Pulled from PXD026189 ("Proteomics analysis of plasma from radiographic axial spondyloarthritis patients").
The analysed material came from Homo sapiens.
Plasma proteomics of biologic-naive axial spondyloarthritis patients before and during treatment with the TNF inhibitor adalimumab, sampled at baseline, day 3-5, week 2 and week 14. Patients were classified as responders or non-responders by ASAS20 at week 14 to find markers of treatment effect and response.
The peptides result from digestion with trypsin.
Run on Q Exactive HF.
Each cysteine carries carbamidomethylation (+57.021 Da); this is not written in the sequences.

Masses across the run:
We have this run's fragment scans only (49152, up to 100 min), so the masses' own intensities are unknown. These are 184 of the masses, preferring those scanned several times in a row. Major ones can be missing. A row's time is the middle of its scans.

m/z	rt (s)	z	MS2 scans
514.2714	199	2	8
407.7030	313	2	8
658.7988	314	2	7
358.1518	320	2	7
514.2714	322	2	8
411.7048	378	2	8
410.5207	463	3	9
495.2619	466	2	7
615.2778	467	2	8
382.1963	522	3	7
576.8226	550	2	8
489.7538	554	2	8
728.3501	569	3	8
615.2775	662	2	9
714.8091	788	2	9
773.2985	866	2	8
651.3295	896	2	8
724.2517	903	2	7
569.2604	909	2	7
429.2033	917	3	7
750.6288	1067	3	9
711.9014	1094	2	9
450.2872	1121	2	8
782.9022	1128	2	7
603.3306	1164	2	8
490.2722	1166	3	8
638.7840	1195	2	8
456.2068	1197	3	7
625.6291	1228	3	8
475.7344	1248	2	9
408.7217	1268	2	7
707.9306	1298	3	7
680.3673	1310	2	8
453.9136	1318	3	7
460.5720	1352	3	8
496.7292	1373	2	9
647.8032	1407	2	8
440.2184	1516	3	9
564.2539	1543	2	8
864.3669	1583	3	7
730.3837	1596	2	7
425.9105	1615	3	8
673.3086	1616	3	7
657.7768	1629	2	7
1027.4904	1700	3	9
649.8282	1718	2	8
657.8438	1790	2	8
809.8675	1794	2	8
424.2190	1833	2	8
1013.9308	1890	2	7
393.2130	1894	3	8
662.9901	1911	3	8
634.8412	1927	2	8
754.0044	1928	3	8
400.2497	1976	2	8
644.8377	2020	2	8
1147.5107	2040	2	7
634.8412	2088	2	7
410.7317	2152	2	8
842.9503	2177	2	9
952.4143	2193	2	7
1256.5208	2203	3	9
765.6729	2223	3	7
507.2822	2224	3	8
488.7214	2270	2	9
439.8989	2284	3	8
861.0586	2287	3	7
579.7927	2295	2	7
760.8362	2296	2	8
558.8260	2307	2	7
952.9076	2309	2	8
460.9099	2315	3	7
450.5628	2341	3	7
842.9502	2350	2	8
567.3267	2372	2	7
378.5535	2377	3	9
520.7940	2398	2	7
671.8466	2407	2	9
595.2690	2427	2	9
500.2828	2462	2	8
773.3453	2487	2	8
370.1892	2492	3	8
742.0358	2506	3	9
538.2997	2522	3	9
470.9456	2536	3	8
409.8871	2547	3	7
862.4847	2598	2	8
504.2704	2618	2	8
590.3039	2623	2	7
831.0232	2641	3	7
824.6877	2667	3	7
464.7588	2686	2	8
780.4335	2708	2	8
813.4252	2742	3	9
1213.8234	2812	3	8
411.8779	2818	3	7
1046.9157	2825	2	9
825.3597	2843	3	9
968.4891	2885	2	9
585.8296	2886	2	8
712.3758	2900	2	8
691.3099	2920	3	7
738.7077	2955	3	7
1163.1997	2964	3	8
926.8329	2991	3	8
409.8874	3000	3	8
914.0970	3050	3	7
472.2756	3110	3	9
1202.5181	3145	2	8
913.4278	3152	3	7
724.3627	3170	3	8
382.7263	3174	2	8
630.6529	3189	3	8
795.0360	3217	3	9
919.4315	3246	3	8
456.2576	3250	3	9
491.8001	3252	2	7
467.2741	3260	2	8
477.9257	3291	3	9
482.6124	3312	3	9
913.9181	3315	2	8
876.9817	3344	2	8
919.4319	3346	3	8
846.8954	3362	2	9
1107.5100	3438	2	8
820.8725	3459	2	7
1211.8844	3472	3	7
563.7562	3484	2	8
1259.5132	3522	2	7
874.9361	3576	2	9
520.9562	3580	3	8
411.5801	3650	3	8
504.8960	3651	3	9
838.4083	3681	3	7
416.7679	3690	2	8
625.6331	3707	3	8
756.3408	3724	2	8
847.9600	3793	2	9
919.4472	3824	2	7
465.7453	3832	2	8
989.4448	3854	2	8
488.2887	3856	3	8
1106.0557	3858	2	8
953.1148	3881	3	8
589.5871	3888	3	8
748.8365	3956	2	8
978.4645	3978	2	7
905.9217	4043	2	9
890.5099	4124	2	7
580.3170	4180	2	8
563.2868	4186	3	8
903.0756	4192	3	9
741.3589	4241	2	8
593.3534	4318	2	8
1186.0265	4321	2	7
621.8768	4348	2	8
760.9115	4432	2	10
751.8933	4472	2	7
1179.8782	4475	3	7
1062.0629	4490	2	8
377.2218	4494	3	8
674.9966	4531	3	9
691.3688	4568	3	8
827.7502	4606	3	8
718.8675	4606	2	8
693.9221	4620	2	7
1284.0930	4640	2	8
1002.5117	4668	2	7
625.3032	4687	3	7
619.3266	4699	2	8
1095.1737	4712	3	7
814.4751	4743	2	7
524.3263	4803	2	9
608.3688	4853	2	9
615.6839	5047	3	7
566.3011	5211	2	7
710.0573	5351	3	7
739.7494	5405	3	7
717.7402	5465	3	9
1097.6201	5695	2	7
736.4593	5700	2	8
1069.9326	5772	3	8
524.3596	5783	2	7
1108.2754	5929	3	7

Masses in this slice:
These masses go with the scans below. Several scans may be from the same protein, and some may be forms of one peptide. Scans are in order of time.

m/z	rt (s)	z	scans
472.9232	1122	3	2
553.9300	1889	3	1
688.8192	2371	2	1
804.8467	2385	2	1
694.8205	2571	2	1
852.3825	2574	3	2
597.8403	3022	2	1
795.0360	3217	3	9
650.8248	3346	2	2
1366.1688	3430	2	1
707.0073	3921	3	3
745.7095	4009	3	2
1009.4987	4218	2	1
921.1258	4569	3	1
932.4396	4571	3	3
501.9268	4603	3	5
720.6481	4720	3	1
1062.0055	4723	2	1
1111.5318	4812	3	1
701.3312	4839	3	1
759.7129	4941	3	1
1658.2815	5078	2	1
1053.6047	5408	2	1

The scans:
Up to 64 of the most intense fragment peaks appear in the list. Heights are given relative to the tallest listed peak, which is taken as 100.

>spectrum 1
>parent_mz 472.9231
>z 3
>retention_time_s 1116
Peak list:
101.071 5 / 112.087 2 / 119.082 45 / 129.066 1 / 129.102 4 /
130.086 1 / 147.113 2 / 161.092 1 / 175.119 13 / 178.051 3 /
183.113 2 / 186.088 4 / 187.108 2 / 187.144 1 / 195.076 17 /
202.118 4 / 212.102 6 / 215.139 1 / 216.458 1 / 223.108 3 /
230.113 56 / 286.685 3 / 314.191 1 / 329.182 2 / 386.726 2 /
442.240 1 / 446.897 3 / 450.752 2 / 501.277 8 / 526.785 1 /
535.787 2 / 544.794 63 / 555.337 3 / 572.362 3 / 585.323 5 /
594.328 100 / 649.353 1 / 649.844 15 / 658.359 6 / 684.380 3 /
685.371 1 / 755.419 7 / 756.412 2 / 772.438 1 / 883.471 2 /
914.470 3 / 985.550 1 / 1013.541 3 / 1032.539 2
Identified fragments: y1 175.119, y4 572.362, y4++ 286.685, y6 772.438, y6++ 386.726, y7++ 450.752, y8++ 501.277, y9++ 544.794, y10++ 594.328, y11++ 658.359, b2 230.113, b3 329.182, y2-NH3 314.191, y4-NH3 555.337, y5-NH3 684.380, y6-NH3 755.419, y7-NH3 883.471, y7-NH3++ 442.240, y9-H2O++ 535.787, y10-H2O++ 585.323, y11-H2O++ 649.353, y11-NH3++ 649.844, b2-H2O 212.102, a2 202.118, int VS 187.108, immonium Q 101.071, immonium R-NH3 112.087
Candidate: TQVSTQAEQLRR
Certainty: near certain
Protein: Apolipoprotein A-IV (APOA4, P06727)

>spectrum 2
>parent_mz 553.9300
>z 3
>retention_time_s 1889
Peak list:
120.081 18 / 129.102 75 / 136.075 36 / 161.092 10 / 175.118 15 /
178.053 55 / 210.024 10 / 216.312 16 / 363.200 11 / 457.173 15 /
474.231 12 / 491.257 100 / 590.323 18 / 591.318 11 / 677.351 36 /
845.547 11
Identified fragments: y1 175.118, y3 363.200, y4 491.257, y5 590.323, y6 677.351, y4-NH3 474.231, b4-H2O 457.173, immonium Y 136.075
Candidate: EPTM[Oxidation]YVGSTSVQTSR via the M+1 peak
Certainty: very likely
Protein: Complement C1s subcomponent (C1S, P09871)

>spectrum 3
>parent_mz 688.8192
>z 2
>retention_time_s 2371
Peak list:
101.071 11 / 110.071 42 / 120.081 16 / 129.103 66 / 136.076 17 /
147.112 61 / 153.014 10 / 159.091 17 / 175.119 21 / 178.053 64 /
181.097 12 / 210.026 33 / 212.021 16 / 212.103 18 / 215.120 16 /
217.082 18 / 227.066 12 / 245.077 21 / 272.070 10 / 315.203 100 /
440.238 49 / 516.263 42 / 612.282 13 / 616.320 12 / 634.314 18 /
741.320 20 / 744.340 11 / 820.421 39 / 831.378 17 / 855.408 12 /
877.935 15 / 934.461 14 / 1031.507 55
Identified fragments: y1 147.112, y3 315.203, y5 634.314, y7 820.421, y8 934.461, y9 1031.507, y9++ 516.263, b2 245.077, y1-H2O 129.103, b2-H2O 227.066, a2 217.082, int PN 212.103, immonium W 159.091
Candidate: EDTPNSVW[Trp->Kynurenin]EPAK
Certainty: very likely
Protein: Complement C1s subcomponent (C1S, P09871)

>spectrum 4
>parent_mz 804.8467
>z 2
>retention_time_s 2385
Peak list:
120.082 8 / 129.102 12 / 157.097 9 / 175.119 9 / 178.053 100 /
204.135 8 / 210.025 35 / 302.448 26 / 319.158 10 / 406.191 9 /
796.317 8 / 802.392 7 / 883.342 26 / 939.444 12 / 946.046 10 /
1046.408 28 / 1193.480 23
Identified fragments: y2 204.135, y3 319.158, y4 406.191, y7 796.317, y8 883.342, y9 1046.408, y10 1193.480, b2 157.097, a2 129.102, immonium F 120.082
Candidate: VGATSFYSTCQ[Deamidated]SN[Deamidated]GK
Certainty: very likely
Protein: Complement C1s subcomponent (C1S, P09871)

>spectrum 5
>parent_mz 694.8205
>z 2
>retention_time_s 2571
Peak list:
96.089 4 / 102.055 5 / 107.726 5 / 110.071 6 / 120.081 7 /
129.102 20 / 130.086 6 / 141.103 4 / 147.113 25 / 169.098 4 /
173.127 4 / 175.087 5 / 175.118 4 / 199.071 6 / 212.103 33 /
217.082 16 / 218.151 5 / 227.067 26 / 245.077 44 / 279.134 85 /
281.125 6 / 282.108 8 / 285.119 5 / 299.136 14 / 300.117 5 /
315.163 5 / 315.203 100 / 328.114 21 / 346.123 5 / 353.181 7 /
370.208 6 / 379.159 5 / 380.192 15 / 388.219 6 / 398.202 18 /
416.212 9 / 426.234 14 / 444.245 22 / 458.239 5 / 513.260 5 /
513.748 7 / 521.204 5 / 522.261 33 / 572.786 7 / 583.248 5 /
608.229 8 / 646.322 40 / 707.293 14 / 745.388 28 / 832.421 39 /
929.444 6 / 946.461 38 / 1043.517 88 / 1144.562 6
Against scan 3, the neutral mass is about 12.00 Da heavier. Shared peaks include scan 3's b2, y1 and y3. Moved by the same mass, divided by the ion's charge: scan 3's y5 to 646.322, y7 to 832.421, y8 to 946.461, y9 to 1043.517, y9++ to 522.261.
Identified fragments: y1 147.113, y2 218.151, y3 315.203, y4 444.245, y5 646.322, y6 745.388, y7 832.421, y8 946.461, y9 1043.517, y9++ 522.261, y10 1144.562, y10++ 572.786, b2 245.077, b3 346.123, y1-H2O 129.102, y1-NH3 130.086, y4-H2O 426.234, y8-NH3 929.444, y9-H2O++ 513.260, y9-NH3++ 513.748, b2-H2O 227.067, b3-H2O 328.114, a1 102.055, a2 217.082, int PA-CO 141.103, int PA 169.098, int PN 212.103, int PNS-H2O 281.125, int PNS 299.136, int PNSV 398.202
Candidate: EDTPNSVW[Oxidation]EPAK
Certainty: very likely
Protein: Complement C1s subcomponent (C1S, P09871)

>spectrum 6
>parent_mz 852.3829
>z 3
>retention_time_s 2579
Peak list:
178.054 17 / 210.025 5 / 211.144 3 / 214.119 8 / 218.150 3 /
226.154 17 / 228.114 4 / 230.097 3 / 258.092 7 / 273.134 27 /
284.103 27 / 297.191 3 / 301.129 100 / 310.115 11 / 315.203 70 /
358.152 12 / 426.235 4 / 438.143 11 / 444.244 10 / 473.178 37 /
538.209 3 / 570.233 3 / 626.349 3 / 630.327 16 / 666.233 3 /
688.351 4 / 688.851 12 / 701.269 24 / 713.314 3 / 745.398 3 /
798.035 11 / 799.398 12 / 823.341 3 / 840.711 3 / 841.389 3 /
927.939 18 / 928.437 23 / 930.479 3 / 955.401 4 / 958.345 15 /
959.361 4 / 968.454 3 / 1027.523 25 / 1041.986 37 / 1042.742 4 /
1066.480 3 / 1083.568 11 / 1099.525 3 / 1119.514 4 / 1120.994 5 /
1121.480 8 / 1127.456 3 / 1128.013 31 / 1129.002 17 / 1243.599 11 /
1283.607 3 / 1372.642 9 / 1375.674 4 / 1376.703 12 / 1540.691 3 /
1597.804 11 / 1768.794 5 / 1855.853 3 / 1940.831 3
Compared with scan 5, this peptide measures about 1166.50 Da heavier. Shared peaks include that scan's y2, y3 and y4.
Identified fragments: y2 218.150, y3 315.203, y4 444.244, y5 630.327, y8 930.479, y9 1027.523, y11 1243.599, y12 1372.642, y14 1597.804, y14++ 799.398, y16++ 927.939, y18++ 1041.986, y20++ 1128.013, b2 301.129, b3 358.152, b4 473.178, b5 570.233, b6 701.269, y3-H2O 297.191, y4-H2O 426.235, a2 273.134, int PK 226.154, int PC-CO 230.097, int PC 258.092, int HGD 310.115, y16++ 13C 928.437
Candidate: YHGDPMPCPKEDTPNSVWEPAK
Certainty: near certain
Protein: Complement C1s subcomponent (C1S, P09871)

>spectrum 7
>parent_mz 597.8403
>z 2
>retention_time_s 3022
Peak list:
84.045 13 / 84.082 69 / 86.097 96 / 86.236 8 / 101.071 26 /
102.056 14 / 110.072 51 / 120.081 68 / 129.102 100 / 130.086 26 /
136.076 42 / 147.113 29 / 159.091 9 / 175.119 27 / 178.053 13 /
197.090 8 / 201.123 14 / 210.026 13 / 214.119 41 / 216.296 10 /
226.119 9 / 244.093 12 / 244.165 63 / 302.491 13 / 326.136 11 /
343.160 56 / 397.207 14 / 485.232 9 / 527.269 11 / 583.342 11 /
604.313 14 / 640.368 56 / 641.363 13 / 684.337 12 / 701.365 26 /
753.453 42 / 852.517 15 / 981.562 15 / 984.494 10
Identified fragments: y1 147.113, y2 244.165, y5 583.342, y6 640.368, y7 753.453, y8 852.517, y9 981.562, b2 214.119, b3 343.160, y1-H2O 129.102, y1-NH3 130.086, b2-NH3 197.090, b3-NH3 326.136, int NE 244.093, int LGPE 397.207, immonium E-H2O 84.045, immonium K-NH3 84.082, immonium L/I 86.097, immonium E 102.056
Candidate: VNEVLGPELPK
Certainty: near certain
Protein: Complement C1s subcomponent (C1S, P09871)

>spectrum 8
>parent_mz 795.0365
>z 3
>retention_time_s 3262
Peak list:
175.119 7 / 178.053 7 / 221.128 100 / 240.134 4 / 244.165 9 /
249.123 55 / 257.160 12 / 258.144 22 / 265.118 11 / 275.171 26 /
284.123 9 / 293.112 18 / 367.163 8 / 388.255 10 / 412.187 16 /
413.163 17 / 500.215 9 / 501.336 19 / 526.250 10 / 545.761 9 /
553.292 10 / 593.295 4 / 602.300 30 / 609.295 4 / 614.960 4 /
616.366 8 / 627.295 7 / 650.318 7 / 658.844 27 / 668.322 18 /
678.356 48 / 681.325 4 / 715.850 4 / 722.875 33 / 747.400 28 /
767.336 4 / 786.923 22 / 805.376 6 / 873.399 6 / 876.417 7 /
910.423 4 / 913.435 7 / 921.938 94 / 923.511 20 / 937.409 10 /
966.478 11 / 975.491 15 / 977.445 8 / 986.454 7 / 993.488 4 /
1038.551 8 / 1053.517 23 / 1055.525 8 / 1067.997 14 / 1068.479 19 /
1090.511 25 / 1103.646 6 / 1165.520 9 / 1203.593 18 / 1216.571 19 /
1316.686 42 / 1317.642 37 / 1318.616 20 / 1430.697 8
Identified fragments: y1 175.119, y6 678.356, y8 966.478, y9 1053.517, y10 1216.571, y11 1317.642, y12 1430.697, y12++ 715.850, y15++ 873.399, y16++ 921.938, y17++ 986.454, y18++ 1067.997, b2 249.123, b3 412.187, y11-H2O++ 650.318, y16-NH3++ 913.435, y17-H2O++ 977.445, a2 221.128, int TY 265.118, int EPG 284.123, int YE 293.112, int EPGE 413.163, int PGEEI 526.250, int PGEEIT 627.295
Candidate: TFYEPGEEITYSCKPGYVSR
Certainty: near certain
Protein: Beta-2-glycoprotein 1 (APOH, P02749)

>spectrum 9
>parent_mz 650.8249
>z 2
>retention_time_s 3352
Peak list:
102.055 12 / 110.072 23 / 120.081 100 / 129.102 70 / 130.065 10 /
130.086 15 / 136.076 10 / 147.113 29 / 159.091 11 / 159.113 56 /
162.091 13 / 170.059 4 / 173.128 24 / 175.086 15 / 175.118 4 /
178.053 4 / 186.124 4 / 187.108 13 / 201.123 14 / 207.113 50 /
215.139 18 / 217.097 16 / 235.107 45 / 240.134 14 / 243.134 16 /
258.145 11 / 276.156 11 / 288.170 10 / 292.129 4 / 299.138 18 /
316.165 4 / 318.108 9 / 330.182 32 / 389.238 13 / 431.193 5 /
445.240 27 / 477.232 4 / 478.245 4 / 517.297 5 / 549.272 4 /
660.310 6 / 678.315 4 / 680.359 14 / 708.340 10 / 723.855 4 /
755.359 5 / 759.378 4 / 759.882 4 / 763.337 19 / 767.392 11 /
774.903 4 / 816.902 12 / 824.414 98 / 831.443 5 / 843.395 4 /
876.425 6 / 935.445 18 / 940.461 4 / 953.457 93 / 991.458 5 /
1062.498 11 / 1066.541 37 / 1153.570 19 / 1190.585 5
Identified fragments: y1 147.113, y2 276.156, y3 389.238, y4 517.297, y5 680.359, y6 767.392, y7 824.414, y8 953.457, y9 1066.541, y10 1153.570, b2 235.107, b4 477.232, y1-H2O 129.102, y1-NH3 130.086, y2-H2O 258.145, y8-H2O 935.445, b2-H2O 217.097, b3-H2O 330.182, a2 207.113, int SI-CO 173.128, int SI 201.123, int IE-CO 215.139, int IE 243.134, int YQ 292.129, immonium E 102.055, immonium F 120.081, immonium Y 136.076
Candidate: FSIEGSYQLEK
Certainty: near certain
Protein: Plasma serine protease inhibitor (SERPINA5, P05154)

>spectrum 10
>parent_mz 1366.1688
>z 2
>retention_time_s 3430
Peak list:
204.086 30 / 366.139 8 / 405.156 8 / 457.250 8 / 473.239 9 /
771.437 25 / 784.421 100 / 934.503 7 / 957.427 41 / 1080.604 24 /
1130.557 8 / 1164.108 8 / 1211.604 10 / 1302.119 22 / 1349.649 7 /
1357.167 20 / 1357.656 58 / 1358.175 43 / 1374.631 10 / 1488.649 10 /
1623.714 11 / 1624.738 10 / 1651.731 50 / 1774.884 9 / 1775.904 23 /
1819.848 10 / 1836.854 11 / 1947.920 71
Identified fragments: y3 473.239, y6 784.421, y9 1080.604, y15 1774.884, y20++ 1164.108, b3 405.156, b8 957.427, b12 1374.631, b13 1488.649, b14 1651.731, b16 1819.848, b17 1947.920, b21++ 1211.604, precursor-H2O++ 1357.167, precursor-NH3++ 1357.656
Candidate: CPFPSRPDNGFVNYPAKPTLYYK
Certainty: very likely
Protein: Beta-2-glycoprotein 1 (APOH, P02749)

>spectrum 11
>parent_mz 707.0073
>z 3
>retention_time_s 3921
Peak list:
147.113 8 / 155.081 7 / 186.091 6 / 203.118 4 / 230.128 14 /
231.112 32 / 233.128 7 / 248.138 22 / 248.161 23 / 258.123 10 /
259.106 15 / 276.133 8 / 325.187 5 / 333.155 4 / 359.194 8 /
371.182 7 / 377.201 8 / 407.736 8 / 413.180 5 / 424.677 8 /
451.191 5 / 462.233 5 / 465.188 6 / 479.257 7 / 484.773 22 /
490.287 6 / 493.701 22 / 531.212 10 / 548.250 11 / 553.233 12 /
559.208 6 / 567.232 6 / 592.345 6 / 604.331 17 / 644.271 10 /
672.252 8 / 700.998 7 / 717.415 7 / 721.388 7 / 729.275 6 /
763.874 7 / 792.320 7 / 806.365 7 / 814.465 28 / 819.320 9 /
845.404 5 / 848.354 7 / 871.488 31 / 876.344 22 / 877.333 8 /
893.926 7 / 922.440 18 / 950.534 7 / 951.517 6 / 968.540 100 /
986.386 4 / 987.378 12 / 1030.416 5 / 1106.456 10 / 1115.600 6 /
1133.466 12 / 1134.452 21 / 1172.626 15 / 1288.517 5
Identified fragments: y1 147.113, y2 248.161, y3 377.201, y4 490.287, y5 604.331, y6 717.415, y7 814.465, y7++ 407.736, y8 871.488, y9 968.540, y9++ 484.773, y10 1115.600, y11 1172.626, y14++ 763.874, y15++ 845.404, y16++ 893.926, y17++ 922.440, b2 276.133, b3 333.155, y3-H2O 359.194, y9-H2O 950.534, y9-NH3 951.517, b2-H2O 258.123, b2-NH3 259.106, b4-NH3 413.180, b7-H2O 792.320, b8-H2O++ 465.188, b9-H2O 986.386, b9-NH3 987.378, b9-H2O++ 493.701, b10-H2O 1133.466, b10-NH3 1134.452, b10-H2O++ 567.232, b12-NH3 1288.517, b12-H2O++ 644.271, b15-H2O++ 806.365, a2 248.138, precursor-H2O+++ 700.998, int GP 155.081, int PLN 325.187, int PGPLN 479.257, int PGPLNI 592.345, int PYCGHG 672.252
Candidate: QFGPYCGHGFPGPLNIETK
Certainty: near certain
Protein: Complement C1s subcomponent (C1S, P09871)

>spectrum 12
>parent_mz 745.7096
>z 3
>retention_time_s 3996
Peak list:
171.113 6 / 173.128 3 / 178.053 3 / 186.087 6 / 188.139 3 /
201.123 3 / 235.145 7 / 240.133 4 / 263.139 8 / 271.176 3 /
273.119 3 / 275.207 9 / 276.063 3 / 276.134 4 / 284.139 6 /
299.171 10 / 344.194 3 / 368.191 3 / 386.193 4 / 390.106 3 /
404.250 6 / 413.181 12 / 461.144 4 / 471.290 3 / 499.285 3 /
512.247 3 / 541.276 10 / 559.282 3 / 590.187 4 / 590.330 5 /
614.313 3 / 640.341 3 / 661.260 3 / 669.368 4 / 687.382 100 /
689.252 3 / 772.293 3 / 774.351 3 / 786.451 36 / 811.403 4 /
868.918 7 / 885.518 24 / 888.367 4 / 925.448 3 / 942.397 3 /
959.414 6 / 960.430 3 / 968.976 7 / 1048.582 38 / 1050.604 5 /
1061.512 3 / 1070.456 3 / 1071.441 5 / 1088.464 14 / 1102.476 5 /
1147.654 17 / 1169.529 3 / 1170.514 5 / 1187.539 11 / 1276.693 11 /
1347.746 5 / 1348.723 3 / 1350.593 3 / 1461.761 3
Identified fragments: y2 275.207, y3 404.250, y4 590.330, y5 687.382, y5++ 344.194, y6 786.451, y7 885.518, y8 1048.582, y9 1147.654, y10 1276.693, y12 1461.761, y13++ 811.403, y14++ 868.918, y16++ 968.976, y18++ 1061.512, b2 171.113, b3 299.171, b5 499.285, b6 614.313, b7 774.351, b9 959.414, b10 1088.464, b11 1187.539, b12 1350.593, y5-H2O 669.368, b4-H2O 368.191, b9-NH3 942.397, b10-H2O 1070.456, b10-NH3 1071.441, b11-H2O 1169.529, b11-NH3 1170.514, a3 271.176, a5 471.290, int SL-CO 173.128, int GQ 186.087, int SL 201.123, int VY-CO 235.145, int VY 263.139, int GQS 273.119, int DC 276.063, int PW 284.139, int DCN 390.106, int PWE 413.181, int DCNA 461.144, int VPWE 512.247, int PWEK 541.276
Candidate: LGQSLDCNAEVYVVPWEKK
Certainty: near certain
Protein: Kininogen-1 (KNG1, P01042)

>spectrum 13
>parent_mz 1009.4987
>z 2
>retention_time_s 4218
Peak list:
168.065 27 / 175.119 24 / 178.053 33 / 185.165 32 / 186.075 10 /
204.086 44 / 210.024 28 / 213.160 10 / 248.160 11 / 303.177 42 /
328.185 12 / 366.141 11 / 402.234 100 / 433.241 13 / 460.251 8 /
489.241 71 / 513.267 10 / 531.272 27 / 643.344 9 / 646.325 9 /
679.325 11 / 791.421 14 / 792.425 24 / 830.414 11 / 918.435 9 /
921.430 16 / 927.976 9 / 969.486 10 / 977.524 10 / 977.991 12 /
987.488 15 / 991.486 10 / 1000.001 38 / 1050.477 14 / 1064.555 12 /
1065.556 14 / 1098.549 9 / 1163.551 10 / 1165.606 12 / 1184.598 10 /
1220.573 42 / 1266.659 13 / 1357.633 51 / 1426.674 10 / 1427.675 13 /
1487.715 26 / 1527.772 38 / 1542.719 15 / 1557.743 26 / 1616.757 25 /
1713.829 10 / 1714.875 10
Identified fragments: y2 248.160, y4 402.234, y5 531.272, y9 921.430, y10 1050.477, y11 1163.551, y12 1220.573, y13 1357.633, y13++ 679.325, y15 1557.743, y18++ 927.976, b14 1487.715, b15 1616.757, b16 1713.829, y5-H2O 513.267, b6-H2O 643.344
Candidate: YPSLSIHGIEGAFDEPGTK
Certainty: near certain
Protein: Beta-Ala-His dipeptidase (CNDP1, Q96KN2)

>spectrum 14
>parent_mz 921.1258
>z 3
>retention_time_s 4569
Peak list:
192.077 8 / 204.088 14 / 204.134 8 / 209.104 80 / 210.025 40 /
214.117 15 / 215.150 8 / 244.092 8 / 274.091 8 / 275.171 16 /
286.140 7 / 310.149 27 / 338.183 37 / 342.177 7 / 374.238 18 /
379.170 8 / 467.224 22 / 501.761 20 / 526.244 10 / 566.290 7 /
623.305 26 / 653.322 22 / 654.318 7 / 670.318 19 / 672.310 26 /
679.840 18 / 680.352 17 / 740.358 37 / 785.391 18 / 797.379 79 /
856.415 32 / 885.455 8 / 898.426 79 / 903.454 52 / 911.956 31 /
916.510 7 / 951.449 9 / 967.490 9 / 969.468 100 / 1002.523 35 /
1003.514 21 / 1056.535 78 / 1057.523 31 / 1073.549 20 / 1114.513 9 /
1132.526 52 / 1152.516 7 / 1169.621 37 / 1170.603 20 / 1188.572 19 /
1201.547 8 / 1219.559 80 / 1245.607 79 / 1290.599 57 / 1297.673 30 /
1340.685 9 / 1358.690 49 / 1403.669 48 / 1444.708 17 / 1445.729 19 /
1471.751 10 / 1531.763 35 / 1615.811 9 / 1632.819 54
Identified fragments: y2 338.183, y3 467.224, y4 566.290, y5 653.322, y6 740.358, y7 797.379, y8 898.426, y9 969.468, y10 1132.526, y11 1219.559, y12 1290.599, y13 1403.669, b9 903.454, b10 1002.523, b10++ 501.761, b11 1073.549, b12 1188.572, b13 1245.607, b13++ 623.305, b14 1358.690, b14++ 679.840, b15 1471.751, y9-H2O 951.449, y10-H2O 1114.513, y11-H2O 1201.547, b9-H2O 885.455, b11-NH3 1056.535, b14-H2O 1340.685, int ADG 244.092, int VAD 286.140, int NGAV 342.177
Candidate: HPPVVMNGAVADGILASYATGSSVEYR
Certainty: near certain
Protein: Coagulation factor XIII B chain (F13B, P05160)

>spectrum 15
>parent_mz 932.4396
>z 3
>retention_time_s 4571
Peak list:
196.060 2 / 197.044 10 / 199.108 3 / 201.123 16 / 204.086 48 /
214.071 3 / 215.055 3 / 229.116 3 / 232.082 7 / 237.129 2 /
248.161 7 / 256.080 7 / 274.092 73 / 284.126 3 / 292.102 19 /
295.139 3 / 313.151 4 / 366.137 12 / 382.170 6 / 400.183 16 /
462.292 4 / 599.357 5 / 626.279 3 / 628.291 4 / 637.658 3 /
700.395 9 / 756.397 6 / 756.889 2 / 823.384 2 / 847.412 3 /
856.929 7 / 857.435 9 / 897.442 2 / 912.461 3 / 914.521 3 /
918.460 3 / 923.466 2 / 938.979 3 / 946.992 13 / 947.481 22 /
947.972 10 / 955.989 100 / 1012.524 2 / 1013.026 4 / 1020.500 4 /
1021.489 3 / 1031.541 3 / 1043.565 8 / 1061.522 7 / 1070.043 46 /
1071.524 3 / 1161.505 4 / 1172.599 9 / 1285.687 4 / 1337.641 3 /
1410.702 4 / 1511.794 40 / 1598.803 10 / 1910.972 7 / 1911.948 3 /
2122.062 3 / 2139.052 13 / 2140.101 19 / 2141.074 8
Identified fragments: y2 248.161, y4 462.292, y5 599.357, y6 700.395, y8 914.521, y9 1043.565, y10 1172.599, y11 1285.687, y13 1511.794, y13++ 756.397, y14 1598.803, y15++ 856.929, y17 1910.972, y17++ 955.989, y17+++ 637.658, y18++ 1012.524, b2 229.116, b6 628.291, y17-H2O++ 946.992, y17-NH3++ 947.481, a2 201.123, HexNAc oxonium 204.086, NeuAc-H2O oxonium 274.092, NeuAc oxonium 292.102, HexHexNAc oxonium 366.137, Y0++ 1070.043, Y0 2139.052, int PT 199.108, int PTN-H2O 295.139, int PTN 313.151, int PTNS 400.183, int PTNSPE 626.279, y15++ 13C 857.435, y18++ 13C 1013.026
Candidate: DIPTNSPELEETLTHTITK, carrying O-linked sugar of composition HexNAc1Hex1NeuAc1 (+656.228 Da) at an undetermined site
Certainty: very likely
Protein: Kininogen-1 (KNG1, P01042)

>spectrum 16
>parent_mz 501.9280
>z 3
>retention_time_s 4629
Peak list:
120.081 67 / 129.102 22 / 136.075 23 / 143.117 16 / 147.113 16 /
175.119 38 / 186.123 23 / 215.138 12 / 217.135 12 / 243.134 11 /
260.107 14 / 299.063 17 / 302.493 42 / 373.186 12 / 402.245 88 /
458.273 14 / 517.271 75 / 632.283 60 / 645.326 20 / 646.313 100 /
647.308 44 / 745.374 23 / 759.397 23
Identified fragments: y1 175.119, y4 402.245, y5 517.271, y6 646.313, y7 759.397, b2 260.107, b6 632.283, b7 745.374, int LE-CO 215.138, int LE 243.134, int PFAG 373.186, immonium F 120.081
Candidate: VCPFAGILEN[Deamidated]GAVR
Certainty: near certain
Protein: Beta-2-glycoprotein 1 (APOH, P02749)

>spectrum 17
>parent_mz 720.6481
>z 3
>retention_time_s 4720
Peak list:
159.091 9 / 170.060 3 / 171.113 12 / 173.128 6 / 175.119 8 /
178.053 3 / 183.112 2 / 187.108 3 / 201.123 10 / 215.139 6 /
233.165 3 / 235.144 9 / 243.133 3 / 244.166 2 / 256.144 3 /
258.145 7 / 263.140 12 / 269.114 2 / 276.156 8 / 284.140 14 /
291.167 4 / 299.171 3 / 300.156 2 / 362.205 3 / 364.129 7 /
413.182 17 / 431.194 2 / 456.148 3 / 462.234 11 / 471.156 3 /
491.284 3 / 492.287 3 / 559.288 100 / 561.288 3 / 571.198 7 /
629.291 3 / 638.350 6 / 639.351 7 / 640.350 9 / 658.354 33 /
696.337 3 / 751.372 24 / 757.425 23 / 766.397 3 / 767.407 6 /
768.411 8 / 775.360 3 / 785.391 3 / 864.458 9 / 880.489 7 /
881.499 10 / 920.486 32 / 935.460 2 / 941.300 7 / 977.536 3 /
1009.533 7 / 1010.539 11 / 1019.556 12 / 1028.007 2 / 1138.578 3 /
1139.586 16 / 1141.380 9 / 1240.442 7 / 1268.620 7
Identified fragments: y2 276.156, y3 462.234, y4 559.288, y5 658.354, y6 757.425, y7 920.486, y8 1019.556, b2 171.113, b3 299.171, b8 941.300, b10 1141.380, b11 1240.442, y2-H2O 258.145, y5-H2O 640.350, int SL-CO 173.128, int SL-H2O 183.112, int SL 201.123, int VY-CO 235.144, int PW-CO 256.144, int VY 263.140, int PW 284.140, int AEV 300.156, int VYV 362.205, int PWE 413.182, immonium W 159.091
Candidate: LGQSLDCNAEVYVVPWEK and an iron(III) ion in place of three protons (+52.911 Da), position not fixed by the fragments
Certainty: very likely
Protein: Kininogen-1 (KNG1, P01042)

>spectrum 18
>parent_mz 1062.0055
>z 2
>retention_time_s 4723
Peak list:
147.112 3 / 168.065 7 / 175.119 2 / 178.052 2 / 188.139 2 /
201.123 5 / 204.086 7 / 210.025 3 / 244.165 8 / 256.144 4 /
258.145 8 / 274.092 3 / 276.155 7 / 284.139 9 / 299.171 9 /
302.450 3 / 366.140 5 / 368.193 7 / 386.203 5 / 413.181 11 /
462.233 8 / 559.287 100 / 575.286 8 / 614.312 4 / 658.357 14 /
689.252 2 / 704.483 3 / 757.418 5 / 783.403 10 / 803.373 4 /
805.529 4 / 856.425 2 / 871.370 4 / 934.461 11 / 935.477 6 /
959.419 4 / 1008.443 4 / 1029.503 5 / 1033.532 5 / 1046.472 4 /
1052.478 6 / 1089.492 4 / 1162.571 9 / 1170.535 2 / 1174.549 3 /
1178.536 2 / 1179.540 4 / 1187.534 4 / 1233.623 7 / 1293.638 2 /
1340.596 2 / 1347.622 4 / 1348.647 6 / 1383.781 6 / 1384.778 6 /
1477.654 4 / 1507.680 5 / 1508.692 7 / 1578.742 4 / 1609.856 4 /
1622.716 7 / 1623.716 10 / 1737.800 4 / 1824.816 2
Identified fragments: -
Candidate: unidentified

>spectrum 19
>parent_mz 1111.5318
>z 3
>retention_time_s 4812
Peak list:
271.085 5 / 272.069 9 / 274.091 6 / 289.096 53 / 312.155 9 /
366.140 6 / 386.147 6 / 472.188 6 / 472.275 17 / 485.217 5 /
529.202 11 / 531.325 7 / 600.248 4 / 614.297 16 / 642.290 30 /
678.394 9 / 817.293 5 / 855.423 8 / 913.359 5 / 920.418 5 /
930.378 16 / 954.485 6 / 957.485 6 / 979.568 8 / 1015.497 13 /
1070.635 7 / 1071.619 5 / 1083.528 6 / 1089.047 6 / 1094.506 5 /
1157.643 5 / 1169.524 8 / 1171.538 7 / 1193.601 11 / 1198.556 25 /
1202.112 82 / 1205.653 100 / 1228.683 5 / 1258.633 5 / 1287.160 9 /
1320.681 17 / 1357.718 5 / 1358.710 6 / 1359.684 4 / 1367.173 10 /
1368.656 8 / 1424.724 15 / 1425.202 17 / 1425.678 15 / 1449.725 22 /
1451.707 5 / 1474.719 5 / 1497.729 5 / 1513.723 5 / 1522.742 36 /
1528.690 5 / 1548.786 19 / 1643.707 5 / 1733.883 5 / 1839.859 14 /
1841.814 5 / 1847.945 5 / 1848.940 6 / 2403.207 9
Identified fragments: y5 531.325, y6 678.394, y9 979.568, y11 1205.653, y12 1320.681, y13 1449.725, y14 1548.786, y16 1733.883, y17 1847.945, y20++ 1089.047, y22 2403.207, y22++ 1202.112, y23++ 1258.633, y24++ 1287.160, y25++ 1367.173, y28++ 1522.742, y28+++ 1015.497, b2 289.096, b3 386.147, b4 485.217, b5 600.248, b7 817.293, b8 930.378, y22-NH3++ 1193.601, y28-H2O++ 1513.723, b2-H2O 271.085, b2-NH3 272.069, b8-NH3 913.359, int PVD 312.155, int PVDC 472.188, int PVDCGI 642.290, y17 13C 1848.940
Candidate: CQPVDCGIPESIENGKVEDPESTLFGSVIR
Certainty: near certain
Protein: Complement C1s subcomponent (C1S, P09871)

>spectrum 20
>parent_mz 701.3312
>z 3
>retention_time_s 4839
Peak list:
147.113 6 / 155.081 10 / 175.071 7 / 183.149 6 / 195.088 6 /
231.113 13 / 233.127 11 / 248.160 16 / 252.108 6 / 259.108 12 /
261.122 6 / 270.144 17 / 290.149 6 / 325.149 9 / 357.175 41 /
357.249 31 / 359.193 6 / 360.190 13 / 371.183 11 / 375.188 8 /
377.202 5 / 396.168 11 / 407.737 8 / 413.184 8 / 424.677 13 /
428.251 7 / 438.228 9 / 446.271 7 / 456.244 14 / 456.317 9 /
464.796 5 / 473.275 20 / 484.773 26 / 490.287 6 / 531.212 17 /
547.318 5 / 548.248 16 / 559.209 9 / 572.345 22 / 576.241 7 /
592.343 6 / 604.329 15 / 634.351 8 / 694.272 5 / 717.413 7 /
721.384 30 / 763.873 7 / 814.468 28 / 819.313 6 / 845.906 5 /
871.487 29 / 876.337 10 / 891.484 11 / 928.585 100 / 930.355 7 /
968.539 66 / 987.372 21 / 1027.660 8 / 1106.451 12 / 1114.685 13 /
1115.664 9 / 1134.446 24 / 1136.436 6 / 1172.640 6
Relative to scan 11, this peptide measures about 17.03 Da lighter. Shared peaks include scan 11's y6, y7, y7++, y8, y9, y9++, y11 and y14++. Moved by the same mass: scan 11's b2 to 259.108.
Identified fragments: y1 147.113, y2 248.160, y3 377.202, y4 490.287, y5 604.329, y6 717.413, y7 814.468, y7++ 407.737, y8 871.487, y9 968.539, y9++ 484.773, y11 1172.640, y14++ 763.873, b2 259.108, b4 413.184, b5 576.241, b8 930.355, b9 987.372, b10 1134.446, y3-H2O 359.193, a2 231.113, a5 548.248, a10 1106.451, int GHG 252.108, int NIE 357.175, int PGPLNI 592.343
Candidate: [Gln->pyro-Glu]-QFGPYCGHGFPGPLNIETK
Certainty: near certain
Protein: Complement C1s subcomponent (C1S, P09871)
Probable co-eluting peptide: SSLSVPYVIVPLK, charge 2, m/z 701.42; its peaks: b2 175.071, y3 357.249, b4 375.188, y4 456.317, y8 928.585, y9 1027.660, y10 1114.685

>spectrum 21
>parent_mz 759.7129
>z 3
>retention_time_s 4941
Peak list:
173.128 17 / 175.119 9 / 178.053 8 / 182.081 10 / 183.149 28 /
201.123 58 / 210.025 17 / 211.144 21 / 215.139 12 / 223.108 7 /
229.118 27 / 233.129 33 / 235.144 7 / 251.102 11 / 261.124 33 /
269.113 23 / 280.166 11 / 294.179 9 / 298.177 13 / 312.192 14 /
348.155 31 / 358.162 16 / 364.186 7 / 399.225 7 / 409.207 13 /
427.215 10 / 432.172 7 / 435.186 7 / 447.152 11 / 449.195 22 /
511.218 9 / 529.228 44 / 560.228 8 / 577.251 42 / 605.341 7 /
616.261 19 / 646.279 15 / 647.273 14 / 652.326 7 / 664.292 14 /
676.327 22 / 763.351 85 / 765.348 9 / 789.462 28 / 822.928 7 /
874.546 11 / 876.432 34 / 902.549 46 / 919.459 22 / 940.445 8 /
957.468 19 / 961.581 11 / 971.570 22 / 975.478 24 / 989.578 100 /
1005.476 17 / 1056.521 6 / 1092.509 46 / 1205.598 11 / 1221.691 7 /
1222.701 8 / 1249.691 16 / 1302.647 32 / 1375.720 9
Identified fragments: y1 175.119, y3 449.195, y5 676.327, y6 763.351, y7 876.432, y8 1005.476, y9 1092.509, y10 1205.598, y11 1302.647, b6 664.292, b9 975.478, y3-NH3 432.172, b4-NH3 447.152, b5-NH3 560.228, b6-H2O 646.279, b6-NH3 647.273, b9-H2O 957.468, int LSP-H2O 280.166, int PLT-H2O 294.179, int LSP 298.177, int PLT 312.192, int SPLT 399.225
Candidate: QGYDLSPLTPLSELSVQCNR
Certainty: near certain
Protein: Coagulation factor XIII B chain (F13B, P05160)

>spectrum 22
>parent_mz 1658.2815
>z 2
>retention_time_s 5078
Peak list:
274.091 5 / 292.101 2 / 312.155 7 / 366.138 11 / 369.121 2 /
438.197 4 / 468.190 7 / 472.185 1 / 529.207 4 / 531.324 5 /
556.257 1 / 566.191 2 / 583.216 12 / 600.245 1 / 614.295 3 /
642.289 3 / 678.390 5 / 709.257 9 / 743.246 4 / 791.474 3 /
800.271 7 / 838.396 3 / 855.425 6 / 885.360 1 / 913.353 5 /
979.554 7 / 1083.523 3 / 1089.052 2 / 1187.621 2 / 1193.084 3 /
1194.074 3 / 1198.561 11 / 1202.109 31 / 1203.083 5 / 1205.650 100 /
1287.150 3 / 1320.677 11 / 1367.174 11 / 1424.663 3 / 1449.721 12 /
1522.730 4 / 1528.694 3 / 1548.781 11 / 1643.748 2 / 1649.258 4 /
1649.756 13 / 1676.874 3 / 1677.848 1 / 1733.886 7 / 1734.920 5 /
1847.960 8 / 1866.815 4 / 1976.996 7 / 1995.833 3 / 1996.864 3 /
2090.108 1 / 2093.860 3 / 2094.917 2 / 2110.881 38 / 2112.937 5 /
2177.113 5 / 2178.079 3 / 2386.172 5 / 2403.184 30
Against scan 19, this peptide measures about 17.03 Da lighter. The peaks in common include scan 19's y16, y17, y20++, y22, y22++, y24++, y25++ and y28++. Moved by the same mass: that scan's b3 to 369.121, b4 to 468.190, b5 to 583.216, b7 to 800.271, b8 to 913.353.
Identified fragments: y5 531.324, y6 678.390, y7 791.474, y9 979.554, y11 1205.650, y12 1320.677, y13 1449.721, y14 1548.781, y15 1676.874, y16 1733.886, y17 1847.960, y18 1976.996, y20 2177.113, y20++ 1089.052, y22 2403.184, y22++ 1202.109, y24++ 1287.150, y25++ 1367.174, y26++ 1424.663, y28++ 1522.730, b3 369.121, b4 468.190, b5 583.216, b6 743.246, b7 800.271, b8 913.353, b17 1866.815, b19 2110.881, y11-H2O 1187.621, y22-NH3 2386.172, y22-H2O++ 1193.084, b5-NH3 566.191, b19-NH3 2093.860, a8 885.360, precursor-H2O++ 1649.258, precursor-NH3++ 1649.756, int PVD 312.155, int PVDC 472.185, int PVDCG 529.207, int PESIE 556.257, int PVDCGI 642.289
Candidate: CQ[Ammonia-loss]PVDCGIPESIENGKVEDPESTLFGSVIR
Certainty: very likely
Protein: Complement C1s subcomponent (C1S, P09871)

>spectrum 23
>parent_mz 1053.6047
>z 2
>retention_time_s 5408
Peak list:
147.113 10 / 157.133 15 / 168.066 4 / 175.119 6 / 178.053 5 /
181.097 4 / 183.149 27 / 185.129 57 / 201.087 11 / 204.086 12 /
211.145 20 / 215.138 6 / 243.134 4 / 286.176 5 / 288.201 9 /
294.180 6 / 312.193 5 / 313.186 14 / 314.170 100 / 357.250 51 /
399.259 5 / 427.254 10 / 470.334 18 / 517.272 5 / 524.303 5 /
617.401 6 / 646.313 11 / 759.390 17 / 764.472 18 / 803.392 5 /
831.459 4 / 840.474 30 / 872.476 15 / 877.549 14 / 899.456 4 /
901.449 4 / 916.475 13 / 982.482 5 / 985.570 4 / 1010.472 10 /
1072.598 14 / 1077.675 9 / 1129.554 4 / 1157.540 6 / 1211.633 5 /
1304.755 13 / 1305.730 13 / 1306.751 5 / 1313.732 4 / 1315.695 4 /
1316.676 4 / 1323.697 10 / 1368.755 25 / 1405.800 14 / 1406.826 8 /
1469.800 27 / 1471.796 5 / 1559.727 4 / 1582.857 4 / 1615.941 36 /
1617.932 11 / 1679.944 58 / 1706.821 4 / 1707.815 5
Identified fragments: y1 147.113, y3 357.250, y4 470.334, y5 617.401, y6 764.472, y7 877.549, y9 1077.675, y12 1368.755, y13 1469.800, y15 1679.944, y15++ 840.474, b2 185.129, b3 314.170, b4 427.254, b5 524.303, y12-CH4SO 1304.755, y13-CH4SO 1405.800, y15-CH4SO 1615.941, y15-H2O++ 831.459, b12-H2O 1211.633, b14-H2O 1471.796, a2 157.133, a3 286.176, a4 399.259, int LP-CO 183.149, int AQ[Deamidated] 201.087, int LP 211.145, int LT 215.138, int Q[Deamidated]L 243.134, int PLT-H2O 294.180, int PLT 312.193
Candidate: IAQ[Deamidated]LPLTGSM[Oxidation]SIIFFLPLK
Certainty: near certain
Protein: Pigment epithelium-derived factor (SERPINF1, P36955)

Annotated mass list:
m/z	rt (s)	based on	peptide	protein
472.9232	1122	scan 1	TQVSTQAEQLRR	APOA4
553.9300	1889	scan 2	EPTM[Oxidation]YVGSTSVQTSR via the M+1 peak	C1S
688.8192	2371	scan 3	EDTPNSVW[Trp->Kynurenin]EPAK	C1S
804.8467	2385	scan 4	VGATSFYSTCQ[Deamidated]SN[Deamidated]GK	C1S
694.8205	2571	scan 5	EDTPNSVW[Oxidation]EPAK	C1S
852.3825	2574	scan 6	YHGDPMPCPKEDTPNSVWEPAK	C1S
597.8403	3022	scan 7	VNEVLGPELPK	C1S
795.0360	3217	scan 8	TFYEPGEEITYSCKPGYVSR	APOH
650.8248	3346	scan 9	FSIEGSYQLEK	SERPINA5
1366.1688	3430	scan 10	CPFPSRPDNGFVNYPAKPTLYYK	APOH
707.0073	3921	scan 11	QFGPYCGHGFPGPLNIETK	C1S
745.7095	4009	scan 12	LGQSLDCNAEVYVVPWEKK	KNG1
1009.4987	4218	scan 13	YPSLSIHGIEGAFDEPGTK	CNDP1
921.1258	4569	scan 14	HPPVVMNGAVADGILASYATGSSVEYR	F13B
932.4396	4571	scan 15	DIPTNSPELEETLTHTITK, carrying O-linked sugar of composition HexNAc1Hex1NeuAc1 (+656.228 Da) at an undetermined site	KNG1
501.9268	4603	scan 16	VCPFAGILEN[Deamidated]GAVR	APOH
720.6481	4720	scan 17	LGQSLDCNAEVYVVPWEK with an iron(III) ion in place of three protons (+52.911 Da); the site is not settled	KNG1
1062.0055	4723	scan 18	unknown	-
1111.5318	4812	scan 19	CQPVDCGIPESIENGKVEDPESTLFGSVIR	C1S
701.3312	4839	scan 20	[Gln->pyro-Glu]-QFGPYCGHGFPGPLNIETK	C1S
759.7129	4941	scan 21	QGYDLSPLTPLSELSVQCNR	F13B
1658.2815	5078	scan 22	CQ[Ammonia-loss]PVDCGIPESIENGKVEDPESTLFGSVIR	C1S
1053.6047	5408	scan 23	IAQ[Deamidated]LPLTGSM[Oxidation]SIIFFLPLK	SERPINF1

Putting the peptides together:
- Scans 2, 3, 4, 5, 6, 7, 11, 19, 20 and 22: 7 peptides of Complement C1s subcomponent (C1S, P09871). These scans cover residues 246-264, 287-308, 332-346, 354-383, 410-420 and 482-496 of its 688 residues.
- Scans 8, 10 and 16: 3 peptides of Beta-2-glycoprotein 1 (APOH, P02749). These scans cover residues 39-58, 83-96 and 205-227 of its 345 residues.
- Scans 12, 15 and 17: 3 peptides of Kininogen-1 (KNG1, P01042). These scans cover residues 270-288 and 345-363 of its 644 residues.
- Scans 14 and 21: 2 peptides of Coagulation factor XIII B chain (F13B, P05160). These scans cover residues 398-424 and 488-507 of its 661 residues.